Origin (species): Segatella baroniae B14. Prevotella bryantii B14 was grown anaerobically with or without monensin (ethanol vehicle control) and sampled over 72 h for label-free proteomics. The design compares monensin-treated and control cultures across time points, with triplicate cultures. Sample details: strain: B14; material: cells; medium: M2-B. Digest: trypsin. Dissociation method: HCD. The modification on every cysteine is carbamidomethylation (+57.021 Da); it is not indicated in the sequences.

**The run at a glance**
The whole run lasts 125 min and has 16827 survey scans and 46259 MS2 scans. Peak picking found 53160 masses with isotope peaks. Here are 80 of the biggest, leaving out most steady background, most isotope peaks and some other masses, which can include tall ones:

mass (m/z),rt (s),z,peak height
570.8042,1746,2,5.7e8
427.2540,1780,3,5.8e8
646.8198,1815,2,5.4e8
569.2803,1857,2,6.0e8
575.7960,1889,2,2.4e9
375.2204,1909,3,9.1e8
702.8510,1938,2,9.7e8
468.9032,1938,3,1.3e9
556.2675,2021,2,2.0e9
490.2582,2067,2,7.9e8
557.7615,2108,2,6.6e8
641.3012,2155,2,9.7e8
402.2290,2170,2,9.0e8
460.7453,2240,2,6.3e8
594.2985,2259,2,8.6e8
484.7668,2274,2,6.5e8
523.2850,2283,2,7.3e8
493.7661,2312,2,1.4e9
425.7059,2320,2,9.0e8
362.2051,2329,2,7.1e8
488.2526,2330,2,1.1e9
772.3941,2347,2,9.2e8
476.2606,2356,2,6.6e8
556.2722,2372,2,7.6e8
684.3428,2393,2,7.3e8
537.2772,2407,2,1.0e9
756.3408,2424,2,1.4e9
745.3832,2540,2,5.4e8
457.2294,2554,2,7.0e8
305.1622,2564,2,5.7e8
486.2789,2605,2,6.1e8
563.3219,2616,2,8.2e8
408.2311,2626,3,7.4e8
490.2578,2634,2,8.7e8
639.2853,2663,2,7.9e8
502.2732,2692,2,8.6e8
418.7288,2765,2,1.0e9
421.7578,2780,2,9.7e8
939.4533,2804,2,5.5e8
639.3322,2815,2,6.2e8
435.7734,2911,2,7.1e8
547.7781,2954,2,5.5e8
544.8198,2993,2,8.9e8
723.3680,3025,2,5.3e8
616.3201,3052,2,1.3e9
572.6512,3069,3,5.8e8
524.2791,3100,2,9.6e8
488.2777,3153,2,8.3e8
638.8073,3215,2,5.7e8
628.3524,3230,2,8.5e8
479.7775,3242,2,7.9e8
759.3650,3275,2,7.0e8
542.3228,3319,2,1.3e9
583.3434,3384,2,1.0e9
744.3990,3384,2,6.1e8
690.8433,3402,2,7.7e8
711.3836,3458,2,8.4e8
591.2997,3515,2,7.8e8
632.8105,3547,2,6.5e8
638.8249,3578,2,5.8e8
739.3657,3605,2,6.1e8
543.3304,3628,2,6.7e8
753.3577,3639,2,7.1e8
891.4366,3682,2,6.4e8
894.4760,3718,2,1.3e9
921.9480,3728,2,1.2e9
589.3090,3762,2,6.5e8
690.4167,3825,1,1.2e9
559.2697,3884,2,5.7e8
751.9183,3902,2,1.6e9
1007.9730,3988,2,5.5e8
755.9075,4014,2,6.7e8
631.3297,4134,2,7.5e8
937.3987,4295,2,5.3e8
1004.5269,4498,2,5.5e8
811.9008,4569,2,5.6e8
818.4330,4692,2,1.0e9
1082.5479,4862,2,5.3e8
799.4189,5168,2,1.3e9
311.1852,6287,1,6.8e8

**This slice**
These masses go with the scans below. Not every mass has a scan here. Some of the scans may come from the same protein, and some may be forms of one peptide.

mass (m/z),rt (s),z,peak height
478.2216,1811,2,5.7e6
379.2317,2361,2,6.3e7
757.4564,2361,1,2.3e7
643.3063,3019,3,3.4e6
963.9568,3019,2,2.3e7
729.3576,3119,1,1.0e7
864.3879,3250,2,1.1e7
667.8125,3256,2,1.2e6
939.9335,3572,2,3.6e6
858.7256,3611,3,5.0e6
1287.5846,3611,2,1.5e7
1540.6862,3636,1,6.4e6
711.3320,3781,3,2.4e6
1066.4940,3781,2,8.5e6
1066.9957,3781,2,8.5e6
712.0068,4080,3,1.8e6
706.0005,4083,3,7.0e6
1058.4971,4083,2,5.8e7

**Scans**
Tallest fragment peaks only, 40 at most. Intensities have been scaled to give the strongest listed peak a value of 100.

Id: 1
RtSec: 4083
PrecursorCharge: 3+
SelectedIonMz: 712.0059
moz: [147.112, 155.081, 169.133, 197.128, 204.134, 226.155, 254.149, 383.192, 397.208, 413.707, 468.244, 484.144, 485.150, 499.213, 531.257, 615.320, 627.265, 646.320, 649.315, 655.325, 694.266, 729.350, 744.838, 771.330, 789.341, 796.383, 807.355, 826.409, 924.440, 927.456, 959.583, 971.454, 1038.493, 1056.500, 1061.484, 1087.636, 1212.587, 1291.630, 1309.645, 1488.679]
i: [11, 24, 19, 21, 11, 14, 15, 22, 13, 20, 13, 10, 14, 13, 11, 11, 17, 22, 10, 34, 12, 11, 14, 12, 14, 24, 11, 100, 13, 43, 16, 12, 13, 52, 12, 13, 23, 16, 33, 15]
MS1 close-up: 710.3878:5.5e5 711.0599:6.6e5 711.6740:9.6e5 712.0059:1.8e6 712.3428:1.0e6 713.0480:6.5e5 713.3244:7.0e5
Candidate sequences:
1. ATSSSEM[Oxidation]LPGVETPNFASYK at M+2 [85%]
2. ATSSSEMLP[Oxidation]GVETPNFASYK at M+2 [15%]
The peaks do not settle the modification site.
Protein: Putative outer membrane protein (PBR_0630, D8DZM3, Segatella baroniae)
Fragment matches for the leading candidate: [(147.11, "y1"), (155.08, "b2-H2O"), (254.15, "int(PGV)"), (383.19, "int(PGVE)"), (397.21, "y3"), (413.71, "y7++"), (468.24, "y4"), (615.32, "y5"), (646.32, "y12-H2O++"), (655.33, "y12++"), (729.35, "y6"), (826.41, "y7"), (927.46, "y8"), (971.45, "y18-H2O++"), (1038.49, "y9-H2O"), (1056.50, "y9"), (1212.59, "y11"), (1291.63, "y12-H2O"), (1309.65, "y12")]

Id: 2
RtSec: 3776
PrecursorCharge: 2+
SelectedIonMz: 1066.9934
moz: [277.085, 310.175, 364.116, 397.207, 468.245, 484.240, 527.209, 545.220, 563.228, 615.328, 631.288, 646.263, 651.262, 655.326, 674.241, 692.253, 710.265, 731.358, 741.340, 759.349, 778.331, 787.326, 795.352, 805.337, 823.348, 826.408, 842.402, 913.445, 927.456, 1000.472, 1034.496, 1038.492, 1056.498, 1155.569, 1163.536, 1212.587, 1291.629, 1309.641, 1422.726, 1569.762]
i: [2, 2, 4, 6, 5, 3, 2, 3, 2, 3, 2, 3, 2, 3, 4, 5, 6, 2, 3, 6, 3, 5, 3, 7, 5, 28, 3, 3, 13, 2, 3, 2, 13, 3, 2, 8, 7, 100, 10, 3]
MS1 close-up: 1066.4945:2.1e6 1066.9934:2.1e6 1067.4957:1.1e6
Candidate sequences:
1. ATSSSEM[Oxidation]LPGVETPNFASYK at M+1 [99%]
Protein: Putative outer membrane protein (PBR_0630, D8DZM3, Segatella baroniae)
Fragment matches: [(277.09, "int(EM[Oxidation])"), (310.18, "y2"), (364.12, "int(SEM[Oxidation])"), (397.21, "y3"), (468.25, "y4"), (484.24, "int(PGVET)"), (545.22, "b6-H2O"), (563.23, "b6"), (646.26, "b7-CH4SO"), (655.33, "y12++"), (692.25, "b7-H2O"), (710.27, "b7"), (759.35, "b8-CH4SO"), (795.35, "a8"), (805.34, "b8-H2O"), (823.35, "b8"), (826.41, "y7"), (927.46, "y8"), (1034.50, "precursor-CH4SO++"), (1038.49, "y9-H2O"), (1056.50, "y9"), (1155.57, "y10"), (1212.59, "y11"), (1291.63, "y12-H2O"), (1309.64, "y12"), (1422.73, "y13"), (1569.76, "y14")]

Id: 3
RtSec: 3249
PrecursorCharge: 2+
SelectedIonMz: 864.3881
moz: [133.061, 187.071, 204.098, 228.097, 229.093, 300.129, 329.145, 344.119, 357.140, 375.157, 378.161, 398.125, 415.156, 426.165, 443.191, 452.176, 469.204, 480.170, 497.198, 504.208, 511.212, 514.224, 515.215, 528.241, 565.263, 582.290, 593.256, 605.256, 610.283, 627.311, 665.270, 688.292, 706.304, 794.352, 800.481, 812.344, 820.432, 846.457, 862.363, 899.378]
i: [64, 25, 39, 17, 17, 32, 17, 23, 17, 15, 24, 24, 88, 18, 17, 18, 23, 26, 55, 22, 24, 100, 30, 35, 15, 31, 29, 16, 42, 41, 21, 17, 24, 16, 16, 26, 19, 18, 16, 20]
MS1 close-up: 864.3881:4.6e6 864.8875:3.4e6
Candidate sequences:
1. VDNNAITTSFGTESSAN [99%]
Protein: Putative outer membrane protein (PBR_0630, D8DZM3, Segatella baroniae)
Fragment matches: [(133.06, "y1"), (187.07, "y2-NH3"), (204.10, "y2"), (229.09, "int(NN)"), (300.13, "int(NNA)"), (329.15, "b3"), (344.12, "int(DNN)"), (378.16, "y4"), (415.16, "int(DNNA)"), (426.17, "b4-NH3"), (443.19, "b4"), (497.20, "b5-NH3"), (514.22, "b5"), (610.28, "b6-NH3"), (627.31, "b6"), (665.27, "y7"), (812.34, "y8"), (899.38, "y9")]

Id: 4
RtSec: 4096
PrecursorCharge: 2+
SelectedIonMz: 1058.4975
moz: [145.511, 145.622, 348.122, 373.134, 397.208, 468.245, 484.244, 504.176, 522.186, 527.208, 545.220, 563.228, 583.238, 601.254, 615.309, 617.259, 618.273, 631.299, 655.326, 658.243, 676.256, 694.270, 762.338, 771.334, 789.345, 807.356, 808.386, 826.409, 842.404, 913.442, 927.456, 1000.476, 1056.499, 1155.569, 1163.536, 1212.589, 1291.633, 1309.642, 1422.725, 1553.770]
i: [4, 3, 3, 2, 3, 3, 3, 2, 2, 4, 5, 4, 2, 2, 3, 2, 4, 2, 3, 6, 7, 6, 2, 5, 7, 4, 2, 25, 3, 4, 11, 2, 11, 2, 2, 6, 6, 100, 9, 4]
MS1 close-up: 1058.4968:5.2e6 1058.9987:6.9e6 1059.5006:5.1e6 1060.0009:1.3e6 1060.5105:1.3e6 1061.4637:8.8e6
Candidate sequences:
1. ATSSSEMLPGVETPNFASYK [99%]
Protein: Putative outer membrane protein (PBR_0630, D8DZM3, Segatella baroniae)
Fragment matches: [(348.12, "int(SEM)"), (397.21, "y3"), (468.25, "y4"), (484.24, "int(PGVET)"), (545.22, "b6-H2O"), (563.23, "b6"), (615.31, "y5"), (655.33, "y12++"), (676.26, "b7-H2O"), (694.27, "b7"), (789.35, "b8-H2O"), (807.36, "b8"), (826.41, "y7"), (927.46, "y8"), (1056.50, "y9"), (1155.57, "y10"), (1212.59, "y11"), (1291.63, "y12-H2O"), (1309.64, "y12"), (1422.73, "y13"), (1553.77, "y14")]

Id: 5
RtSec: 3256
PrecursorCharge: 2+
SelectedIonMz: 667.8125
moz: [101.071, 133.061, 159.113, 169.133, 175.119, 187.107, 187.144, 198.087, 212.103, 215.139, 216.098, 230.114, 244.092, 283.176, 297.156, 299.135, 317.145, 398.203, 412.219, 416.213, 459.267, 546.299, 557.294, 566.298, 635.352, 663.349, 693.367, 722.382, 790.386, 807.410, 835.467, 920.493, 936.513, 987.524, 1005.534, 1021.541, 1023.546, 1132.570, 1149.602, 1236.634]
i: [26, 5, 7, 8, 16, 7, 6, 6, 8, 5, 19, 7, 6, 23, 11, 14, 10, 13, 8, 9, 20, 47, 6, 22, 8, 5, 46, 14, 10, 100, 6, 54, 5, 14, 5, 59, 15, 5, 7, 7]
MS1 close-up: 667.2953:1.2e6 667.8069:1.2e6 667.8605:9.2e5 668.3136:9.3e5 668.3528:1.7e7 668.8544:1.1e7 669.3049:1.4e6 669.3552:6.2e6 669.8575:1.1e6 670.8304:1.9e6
Candidate sequences:
1. DQNWQMLNTGK [40%]
Protein: Putative outer membrane protein (PBR_0630, D8DZM3, Segatella baroniae), if the peptide is right
Fragment matches: [(101.07, "Q immonium"), (187.11, "y2-NH3"), (216.10, "a2"), (244.09, "b2"), (663.35, "y6")]

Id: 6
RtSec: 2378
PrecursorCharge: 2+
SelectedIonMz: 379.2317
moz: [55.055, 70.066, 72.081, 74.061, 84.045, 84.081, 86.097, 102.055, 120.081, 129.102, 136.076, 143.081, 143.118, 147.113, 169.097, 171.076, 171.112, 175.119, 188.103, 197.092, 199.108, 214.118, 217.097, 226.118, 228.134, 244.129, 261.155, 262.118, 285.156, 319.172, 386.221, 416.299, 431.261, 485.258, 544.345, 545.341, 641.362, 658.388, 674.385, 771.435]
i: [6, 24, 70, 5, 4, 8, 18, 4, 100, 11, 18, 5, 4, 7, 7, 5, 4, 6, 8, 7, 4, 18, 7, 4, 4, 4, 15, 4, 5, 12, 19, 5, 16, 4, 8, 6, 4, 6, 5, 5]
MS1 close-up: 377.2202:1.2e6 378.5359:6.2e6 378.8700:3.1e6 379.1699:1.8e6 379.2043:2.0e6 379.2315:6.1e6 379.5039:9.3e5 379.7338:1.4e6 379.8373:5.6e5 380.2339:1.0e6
Candidate sequences:
1. VNIGINK [99%]
Protein: Putative outer membrane protein (PBR_0630, D8DZM3, Segatella baroniae)
Fragment matches: [(72.08, "V immonium"), (84.08, "K-NH3 immonium"), (86.10, "L/I immonium"), (129.10, "y1-H2O"), (147.11, "y1"), (197.09, "b2-NH3"), (214.12, "b2"), (244.13, "y2-NH3"), (261.16, "y2"), (285.16, "int(NIG)"), (431.26, "y4"), (544.35, "y5"), (641.36, "y6-NH3"), (658.39, "y6")]
Looks chimeric with: FNTPEELRK, charge 3, m/z 378.54; its peaks: b2 262.12, y3 416.30, y4 545.34, y5 674.39, y6 771.44

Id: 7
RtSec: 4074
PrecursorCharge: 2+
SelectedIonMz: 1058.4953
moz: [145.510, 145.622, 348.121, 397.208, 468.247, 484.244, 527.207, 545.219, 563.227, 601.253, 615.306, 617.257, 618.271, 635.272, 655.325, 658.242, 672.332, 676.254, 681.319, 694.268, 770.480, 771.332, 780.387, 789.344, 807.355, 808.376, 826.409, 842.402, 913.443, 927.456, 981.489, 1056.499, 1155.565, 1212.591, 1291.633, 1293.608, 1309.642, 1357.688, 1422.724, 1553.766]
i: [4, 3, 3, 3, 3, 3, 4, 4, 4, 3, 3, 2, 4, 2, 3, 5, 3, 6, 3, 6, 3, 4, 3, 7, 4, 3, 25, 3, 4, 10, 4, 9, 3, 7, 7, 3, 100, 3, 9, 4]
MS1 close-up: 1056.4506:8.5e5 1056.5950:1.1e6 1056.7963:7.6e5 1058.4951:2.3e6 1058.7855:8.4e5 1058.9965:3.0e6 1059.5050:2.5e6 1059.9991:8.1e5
The same precursor as scan 4 and at about the same time. Shared peaks include that scan's y8, y9, y10, y11, y12, y12++, y13 and y14.
Candidate sequences:
1. ATSSSEMLPGVETPNFASYK [99%]
Protein: Putative outer membrane protein (PBR_0630, D8DZM3, Segatella baroniae)
Fragment matches: [(348.12, "int(SEM)"), (397.21, "y3"), (468.25, "y4"), (545.22, "b6-H2O"), (563.23, "b6"), (655.33, "y12++"), (676.25, "b7-H2O"), (694.27, "b7"), (789.34, "b8-H2O"), (807.36, "b8"), (826.41, "y7"), (927.46, "y8"), (1056.50, "y9"), (1155.57, "y10"), (1212.59, "y11"), (1291.63, "y12-H2O"), (1309.64, "y12"), (1422.72, "y13"), (1553.77, "y14")]

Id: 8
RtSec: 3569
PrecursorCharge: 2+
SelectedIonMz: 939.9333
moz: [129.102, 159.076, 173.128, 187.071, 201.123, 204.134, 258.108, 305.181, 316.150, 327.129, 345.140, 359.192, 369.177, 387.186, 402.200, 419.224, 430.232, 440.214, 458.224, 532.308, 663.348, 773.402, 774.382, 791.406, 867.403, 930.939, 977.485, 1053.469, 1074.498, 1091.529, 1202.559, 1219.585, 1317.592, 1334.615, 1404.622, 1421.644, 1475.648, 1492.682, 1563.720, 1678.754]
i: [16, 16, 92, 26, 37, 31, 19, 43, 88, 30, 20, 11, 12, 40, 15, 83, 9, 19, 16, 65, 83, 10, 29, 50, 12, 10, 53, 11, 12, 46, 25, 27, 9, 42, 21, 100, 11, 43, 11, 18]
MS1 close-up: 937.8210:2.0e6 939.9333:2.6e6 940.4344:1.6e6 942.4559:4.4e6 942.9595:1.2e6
Candidate sequences:
1. SIDAASDQNWQMLNTGK [99%]
Protein: Putative outer membrane protein (PBR_0630, D8DZM3, Segatella baroniae)
Fragment matches: [(129.10, "y1-H2O"), (159.08, "int(AS)"), (173.13, "a2"), (187.07, "int(DA)"), (201.12, "b2"), (204.13, "y2"), (258.11, "int(DAA)"), (305.18, "y3"), (316.15, "b3"), (345.14, "int(DAAS)"), (359.19, "a4"), (369.18, "b4-H2O"), (387.19, "b4"), (402.20, "y4-NH3"), (419.22, "y4"), (430.23, "a5"), (440.21, "b5-H2O"), (458.22, "b5"), (532.31, "y5"), (663.35, "y6"), (773.40, "y7-H2O"), (774.38, "y7-NH3"), (791.41, "y7"), (977.49, "y8"), (1074.50, "y9-NH3"), (1091.53, "y9"), (1202.56, "y10-NH3"), (1219.59, "y10"), (1317.59, "y11-NH3"), (1334.62, "y11"), (1404.62, "y12-NH3"), (1421.64, "y12"), (1475.65, "y13-NH3"), (1492.68, "y13"), (1563.72, "y14"), (1678.75, "y15")]

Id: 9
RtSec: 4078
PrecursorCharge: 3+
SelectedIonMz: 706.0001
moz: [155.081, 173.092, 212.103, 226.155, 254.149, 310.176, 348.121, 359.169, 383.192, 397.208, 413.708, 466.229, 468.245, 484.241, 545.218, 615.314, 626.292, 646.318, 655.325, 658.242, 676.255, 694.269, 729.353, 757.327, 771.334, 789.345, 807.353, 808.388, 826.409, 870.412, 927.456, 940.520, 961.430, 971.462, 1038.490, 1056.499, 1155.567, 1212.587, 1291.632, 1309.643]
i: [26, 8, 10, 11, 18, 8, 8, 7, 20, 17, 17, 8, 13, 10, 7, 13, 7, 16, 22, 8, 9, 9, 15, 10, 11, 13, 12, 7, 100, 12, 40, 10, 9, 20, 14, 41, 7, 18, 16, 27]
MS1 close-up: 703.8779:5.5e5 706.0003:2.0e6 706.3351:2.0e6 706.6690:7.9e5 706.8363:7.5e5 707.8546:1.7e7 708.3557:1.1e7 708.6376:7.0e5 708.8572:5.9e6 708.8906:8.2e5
Same neutral mass as scan 4, at another charge and at about the same time. Recurring here: scan 4's y5, y7, y8, y9, y10, y11, y12 and y12++.
Candidate sequences:
1. ATSSSEMLPGVETPNFASYK [99%]
Protein: Putative outer membrane protein (PBR_0630, D8DZM3, Segatella baroniae)
Fragment matches: [(155.08, "b2-H2O"), (173.09, "b2"), (212.10, "int(PN)"), (254.15, "int(PGV)"), (310.18, "y2"), (348.12, "int(SEM)"), (359.17, "int(PNF)"), (383.19, "int(PGVE)"), (397.21, "y3"), (413.71, "y7++"), (468.25, "y4"), (484.24, "int(PGVET)"), (545.22, "b6-H2O"), (615.31, "y5"), (646.32, "y12-H2O++"), (655.33, "y12++"), (676.26, "b7-H2O"), (694.27, "b7"), (729.35, "y6"), (789.35, "b8-H2O"), (807.35, "b8"), (826.41, "y7"), (927.46, "y8"), (961.43, "b10"), (1038.49, "y9-H2O"), (1056.50, "y9"), (1155.57, "y10"), (1212.59, "y11"), (1291.63, "y12-H2O"), (1309.64, "y12")]
Looks chimeric with: SAPWTLMSSYNR, charge 2, m/z 706.84; its peaks: y5 626.29, y6 757.33, y7 870.41, y8 971.46

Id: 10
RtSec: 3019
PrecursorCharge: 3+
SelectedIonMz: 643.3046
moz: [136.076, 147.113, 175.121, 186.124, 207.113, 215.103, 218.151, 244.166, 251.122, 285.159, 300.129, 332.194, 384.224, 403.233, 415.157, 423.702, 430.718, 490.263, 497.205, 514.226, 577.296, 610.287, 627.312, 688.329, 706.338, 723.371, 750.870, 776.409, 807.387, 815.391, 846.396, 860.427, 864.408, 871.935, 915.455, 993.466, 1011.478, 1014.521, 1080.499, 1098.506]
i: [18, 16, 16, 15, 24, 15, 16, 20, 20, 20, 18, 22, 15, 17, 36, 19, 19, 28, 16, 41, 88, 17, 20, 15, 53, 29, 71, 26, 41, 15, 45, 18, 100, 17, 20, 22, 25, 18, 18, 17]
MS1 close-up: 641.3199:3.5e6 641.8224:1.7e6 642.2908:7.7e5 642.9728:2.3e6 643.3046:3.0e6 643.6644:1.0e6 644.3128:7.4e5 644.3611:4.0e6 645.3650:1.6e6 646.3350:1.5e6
Candidate sequences:
1. VDNNAITTSFGTESSANAK at M+1 [99%]
Protein: Putative outer membrane protein (PBR_0630, D8DZM3, Segatella baroniae)
Fragment matches: [(147.11, "y1"), (215.10, "b2"), (218.15, "y2"), (300.13, "int(NNA)"), (332.19, "y3"), (403.23, "y4"), (415.16, "int(DNNA)"), (423.70, "y9-H2O++"), (490.26, "y5"), (497.21, "b5-NH3"), (514.23, "b5"), (577.30, "y6"), (610.29, "b6-NH3"), (627.31, "b6"), (688.33, "y7-H2O"), (706.34, "y7"), (807.39, "y8"), (846.40, "y9-H2O"), (864.41, "y9"), (993.47, "y10-H2O"), (1011.48, "y10"), (1080.50, "y11-H2O"), (1098.51, "y11")]

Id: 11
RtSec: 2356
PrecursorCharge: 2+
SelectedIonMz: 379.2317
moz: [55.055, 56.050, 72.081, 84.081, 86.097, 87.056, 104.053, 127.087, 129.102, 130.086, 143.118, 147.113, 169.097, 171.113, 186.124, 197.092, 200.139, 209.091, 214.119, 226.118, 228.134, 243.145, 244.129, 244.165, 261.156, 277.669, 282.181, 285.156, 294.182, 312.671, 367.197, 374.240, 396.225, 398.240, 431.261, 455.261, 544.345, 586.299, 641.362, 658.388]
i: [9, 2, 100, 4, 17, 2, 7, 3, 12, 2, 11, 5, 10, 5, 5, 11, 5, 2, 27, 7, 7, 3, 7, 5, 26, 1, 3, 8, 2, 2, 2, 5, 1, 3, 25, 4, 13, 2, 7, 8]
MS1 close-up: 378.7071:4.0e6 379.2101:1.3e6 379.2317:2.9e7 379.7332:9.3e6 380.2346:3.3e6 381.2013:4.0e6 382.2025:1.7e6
The same precursor as scan 6 and at about the same time. Recurring here: that scan's b2, y1, y2, y4, y5 and y6.
Candidate sequences:
1. VNIGINK [99%]
Protein: Putative outer membrane protein (PBR_0630, D8DZM3, Segatella baroniae)
Fragment matches: [(72.08, "V immonium"), (84.08, "K-NH3 immonium"), (86.10, "L/I immonium"), (87.06, "N immonium"), (129.10, "y1-H2O"), (130.09, "y1-NH3"), (143.12, "int(IG-CO)"), (147.11, "y1"), (171.11, "int(IG)"), (186.12, "a2"), (197.09, "b2-NH3"), (200.14, "int(NI-CO)"), (214.12, "b2"), (228.13, "int(NI)"), (243.15, "y2-H2O"), (244.13, "y2-NH3"), (261.16, "y2"), (285.16, "int(NIG)"), (367.20, "b4-NH3"), (374.24, "y3"), (398.24, "int(NIGI)"), (431.26, "y4"), (544.35, "y5"), (641.36, "y6-NH3"), (658.39, "y6")]

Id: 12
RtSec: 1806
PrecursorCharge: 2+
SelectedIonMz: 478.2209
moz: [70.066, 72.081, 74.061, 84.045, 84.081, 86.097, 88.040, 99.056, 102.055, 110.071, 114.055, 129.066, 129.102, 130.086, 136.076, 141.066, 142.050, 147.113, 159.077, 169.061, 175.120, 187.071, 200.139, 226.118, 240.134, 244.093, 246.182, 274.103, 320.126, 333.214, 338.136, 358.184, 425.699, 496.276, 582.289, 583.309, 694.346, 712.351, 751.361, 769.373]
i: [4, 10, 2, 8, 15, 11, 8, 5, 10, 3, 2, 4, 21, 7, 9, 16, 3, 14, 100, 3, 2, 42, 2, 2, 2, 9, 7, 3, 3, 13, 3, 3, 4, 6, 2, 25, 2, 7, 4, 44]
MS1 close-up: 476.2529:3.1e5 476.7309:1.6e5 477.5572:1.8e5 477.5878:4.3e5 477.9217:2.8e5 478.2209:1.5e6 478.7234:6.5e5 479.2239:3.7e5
Candidate sequences:
1. DAGESYSVK [99%]
Protein: Putative outer membrane protein (PBR_0630, D8DZM3, Segatella baroniae)
Fragment matches: [(72.08, "V immonium"), (84.05, "E-H2O immonium"), (84.08, "K-NH3 immonium"), (88.04, "a1"), (102.06, "E immonium"), (129.07, "int(AG)"), (129.10, "y1-H2O"), (130.09, "y1-NH3"), (136.08, "Y immonium"), (147.11, "y1"), (159.08, "a2"), (169.06, "b2-H2O"), (187.07, "b2"), (244.09, "b3"), (246.18, "y2"), (274.10, "int(GES)"), (320.13, "int(SYS-H2O)"), (333.21, "y3"), (338.14, "int(SYS)"), (496.28, "y4"), (583.31, "y5"), (694.35, "y6-H2O"), (712.35, "y6"), (751.36, "y7-H2O"), (769.37, "y7")]

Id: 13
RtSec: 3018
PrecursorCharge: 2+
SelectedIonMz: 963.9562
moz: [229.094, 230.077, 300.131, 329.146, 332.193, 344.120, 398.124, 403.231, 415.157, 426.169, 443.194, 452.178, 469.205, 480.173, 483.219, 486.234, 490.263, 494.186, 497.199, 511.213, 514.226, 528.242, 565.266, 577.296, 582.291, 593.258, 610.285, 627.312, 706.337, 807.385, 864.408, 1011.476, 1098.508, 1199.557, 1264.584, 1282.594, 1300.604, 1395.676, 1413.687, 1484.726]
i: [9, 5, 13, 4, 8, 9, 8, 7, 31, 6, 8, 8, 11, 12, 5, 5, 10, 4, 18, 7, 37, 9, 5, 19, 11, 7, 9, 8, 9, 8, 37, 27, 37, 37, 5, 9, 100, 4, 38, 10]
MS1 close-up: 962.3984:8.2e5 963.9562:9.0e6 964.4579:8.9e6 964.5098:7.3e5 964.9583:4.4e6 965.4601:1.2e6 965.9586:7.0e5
Compared with scan 3, the neutral mass is about 199.14 Da heavier. Shared peaks include that scan's b3, b4, b5 and b6. Shifted by that mass: that scan's y1 to 332.19 (y3 here), y2 to 403.23 (y4 here), y4 to 577.30 (y6 here), y7 to 864.41 (y9 here), y8 to 1011.48 (y10 here).
Candidate sequences:
1. VDNNAITTSFGTESSANAK [99%]
Protein: Putative outer membrane protein (PBR_0630, D8DZM3, Segatella baroniae)
Fragment matches: [(229.09, "int(NN)"), (230.08, "int(DN)"), (300.13, "int(NNA)"), (329.15, "b3"), (332.19, "y3"), (344.12, "int(DNN)"), (403.23, "y4"), (415.16, "int(DNNA)"), (443.19, "b4"), (486.23, "a5"), (490.26, "y5"), (497.20, "b5-NH3"), (514.23, "b5"), (577.30, "y6"), (610.29, "b6-NH3"), (627.31, "b6"), (706.34, "y7"), (807.39, "y8"), (864.41, "y9"), (1011.48, "y10"), (1098.51, "y11"), (1199.56, "y12"), (1282.59, "y13-H2O"), (1300.60, "y13"), (1395.68, "y14-H2O"), (1413.69, "y14"), (1484.73, "y15")]

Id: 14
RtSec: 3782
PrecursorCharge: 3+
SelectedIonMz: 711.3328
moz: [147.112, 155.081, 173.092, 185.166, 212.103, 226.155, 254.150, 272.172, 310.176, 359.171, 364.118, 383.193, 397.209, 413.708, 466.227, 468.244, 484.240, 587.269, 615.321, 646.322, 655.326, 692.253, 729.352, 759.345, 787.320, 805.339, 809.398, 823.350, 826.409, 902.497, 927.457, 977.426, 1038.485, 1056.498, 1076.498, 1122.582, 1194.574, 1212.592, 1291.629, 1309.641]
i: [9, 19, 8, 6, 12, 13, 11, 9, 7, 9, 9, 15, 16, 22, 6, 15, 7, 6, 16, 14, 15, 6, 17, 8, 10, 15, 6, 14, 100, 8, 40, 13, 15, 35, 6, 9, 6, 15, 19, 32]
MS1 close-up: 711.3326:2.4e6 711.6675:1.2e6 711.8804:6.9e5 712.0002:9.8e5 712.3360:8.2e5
Relative to scan 4, the neutral mass is about 16.00 Da heavier. Recurring here: scan 4's y3, y4, y7, y8, y9, y11, y12 and y12++. Shifted by that mass: scan 4's b8 to 823.35.
Candidate sequences:
1. ATSSSEM[Oxidation]LPGVETPNFASYK [99%]
Protein: Putative outer membrane protein (PBR_0630, D8DZM3, Segatella baroniae)
Fragment matches: [(147.11, "y1"), (155.08, "b2-H2O"), (173.09, "b2"), (212.10, "int(PN)"), (254.15, "int(PGV)"), (310.18, "y2"), (359.17, "int(PNF)"), (364.12, "int(SEM[Oxidation])"), (383.19, "int(PGVE)"), (397.21, "y3"), (413.71, "y7++"), (468.24, "y4"), (484.24, "int(PGVET)"), (646.32, "y12-H2O++"), (655.33, "y12++"), (692.25, "b7-H2O"), (729.35, "y6"), (805.34, "b8-H2O"), (823.35, "b8"), (826.41, "y7"), (927.46, "y8"), (977.43, "b10"), (1038.49, "y9-H2O"), (1056.50, "y9"), (1076.50, "b11"), (1194.57, "y11-H2O"), (1212.59, "y11"), (1291.63, "y12-H2O"), (1309.64, "y12")]

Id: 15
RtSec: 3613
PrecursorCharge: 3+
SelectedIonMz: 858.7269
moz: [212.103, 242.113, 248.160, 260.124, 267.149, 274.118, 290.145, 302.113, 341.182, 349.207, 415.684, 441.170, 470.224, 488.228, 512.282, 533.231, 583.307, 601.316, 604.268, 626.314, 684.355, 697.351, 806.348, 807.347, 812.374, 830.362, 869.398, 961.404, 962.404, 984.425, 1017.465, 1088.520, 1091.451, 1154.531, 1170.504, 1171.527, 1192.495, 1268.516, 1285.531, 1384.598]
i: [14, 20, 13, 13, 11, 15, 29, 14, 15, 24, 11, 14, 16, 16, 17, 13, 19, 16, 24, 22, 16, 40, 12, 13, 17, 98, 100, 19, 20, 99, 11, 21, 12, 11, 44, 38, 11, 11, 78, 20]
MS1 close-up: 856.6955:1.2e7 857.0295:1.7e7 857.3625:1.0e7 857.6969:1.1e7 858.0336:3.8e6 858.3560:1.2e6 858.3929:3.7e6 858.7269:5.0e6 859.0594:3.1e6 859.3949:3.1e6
Candidate sequences:
1. TGTVELTNSNATVDWDGDANYTTK at M+1 [99%]
Protein: Putative outer membrane protein (PBR_0630, D8DZM3, Segatella baroniae)
Fragment matches: [(242.11, "b3-H2O"), (248.16, "y2"), (260.12, "b3"), (274.12, "int(DW-CO)"), (302.11, "int(DW)"), (341.18, "b4-H2O"), (349.21, "y3"), (470.22, "b5-H2O"), (583.31, "b6-H2O"), (601.32, "b6"), (626.31, "y5"), (684.36, "b7-H2O"), (697.35, "y6"), (812.37, "y7"), (869.40, "y8"), (984.43, "y9"), (1088.52, "b11"), (1170.50, "y10"), (1285.53, "y11"), (1384.60, "y12")]

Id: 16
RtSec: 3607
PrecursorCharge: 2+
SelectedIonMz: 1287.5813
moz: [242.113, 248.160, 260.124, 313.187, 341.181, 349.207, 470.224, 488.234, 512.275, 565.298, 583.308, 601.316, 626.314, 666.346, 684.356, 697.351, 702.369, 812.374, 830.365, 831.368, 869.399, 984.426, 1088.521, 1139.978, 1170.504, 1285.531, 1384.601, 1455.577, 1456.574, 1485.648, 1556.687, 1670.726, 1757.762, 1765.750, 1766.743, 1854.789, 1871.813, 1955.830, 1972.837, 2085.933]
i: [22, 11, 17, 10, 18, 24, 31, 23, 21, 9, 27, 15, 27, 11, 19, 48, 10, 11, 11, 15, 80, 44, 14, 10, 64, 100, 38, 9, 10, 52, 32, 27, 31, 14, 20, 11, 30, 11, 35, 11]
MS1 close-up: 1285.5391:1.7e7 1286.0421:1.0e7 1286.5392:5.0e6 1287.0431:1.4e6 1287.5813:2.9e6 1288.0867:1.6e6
Candidate sequences:
1. TGTVELTNSNATVDWDGDANYTTK at M+1 [99%]
Protein: Putative outer membrane protein (PBR_0630, D8DZM3, Segatella baroniae)
Fragment matches: [(242.11, "b3-H2O"), (248.16, "y2"), (260.12, "b3"), (341.18, "b4-H2O"), (349.21, "y3"), (470.22, "b5-H2O"), (488.23, "b5"), (512.28, "y4"), (583.31, "b6-H2O"), (601.32, "b6"), (626.31, "y5"), (684.36, "b7-H2O"), (697.35, "y6"), (702.37, "b7"), (812.37, "y7"), (869.40, "y8"), (984.43, "y9"), (1088.52, "b11"), (1170.50, "y10"), (1285.53, "y11"), (1384.60, "y12"), (1485.65, "y13"), (1556.69, "y14"), (1670.73, "y15"), (1757.76, "y16"), (1854.79, "y17-NH3"), (1871.81, "y17"), (1955.83, "y18-NH3"), (1972.84, "y18"), (2085.93, "y19")]

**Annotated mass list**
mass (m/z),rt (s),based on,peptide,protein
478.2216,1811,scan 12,DAGESYSVK,Putative outer membrane protein (D8DZM3)
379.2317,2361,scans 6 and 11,VNIGINK,Putative outer membrane protein (D8DZM3)
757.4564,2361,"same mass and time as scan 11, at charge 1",VNIGINK,Putative outer membrane protein (D8DZM3)
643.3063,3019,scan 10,VDNNAITTSFGTESSANAK at M+1,Putative outer membrane protein (D8DZM3)
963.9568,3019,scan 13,VDNNAITTSFGTESSANAK,Putative outer membrane protein (D8DZM3)
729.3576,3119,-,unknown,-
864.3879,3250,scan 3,VDNNAITTSFGTESSAN,Putative outer membrane protein (D8DZM3)
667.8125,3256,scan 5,DQNWQMLNTGK (only a guess),"Putative outer membrane protein (D8DZM3), if the peptide is right"
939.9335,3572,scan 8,SIDAASDQNWQMLNTGK,Putative outer membrane protein (D8DZM3)
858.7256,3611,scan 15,TGTVELTNSNATVDWDGDANYTTK at M+1,Putative outer membrane protein (D8DZM3)
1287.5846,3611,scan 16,TGTVELTNSNATVDWDGDANYTTK at M+1,Putative outer membrane protein (D8DZM3)
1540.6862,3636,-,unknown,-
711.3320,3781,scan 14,ATSSSEM[Oxidation]LPGVETPNFASYK,Putative outer membrane protein (D8DZM3)
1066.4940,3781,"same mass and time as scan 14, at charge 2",ATSSSEM[Oxidation]LPGVETPNFASYK,Putative outer membrane protein (D8DZM3)
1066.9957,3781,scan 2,ATSSSEM[Oxidation]LPGVETPNFASYK at M+1,Putative outer membrane protein (D8DZM3)
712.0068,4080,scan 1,ATSSSEM[Oxidation]LPGVETPNFASYK at M+2 (site uncertain),Putative outer membrane protein (D8DZM3)
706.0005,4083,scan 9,ATSSSEMLPGVETPNFASYK,Putative outer membrane protein (D8DZM3)
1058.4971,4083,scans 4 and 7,ATSSSEMLPGVETPNFASYK,Putative outer membrane protein (D8DZM3)

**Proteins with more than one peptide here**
- Scans 1, 2, 3, 4, 6, 7, 8, 9, 10, 11, 12, 13, 14, 15 and 16: 7 peptides of Putative outer membrane protein (PBR_0630, D8DZM3, Segatella baroniae). These scans cover residues 37-69, 126-144 and 150-193 of its 691 residues. Scan 5 may belong here too.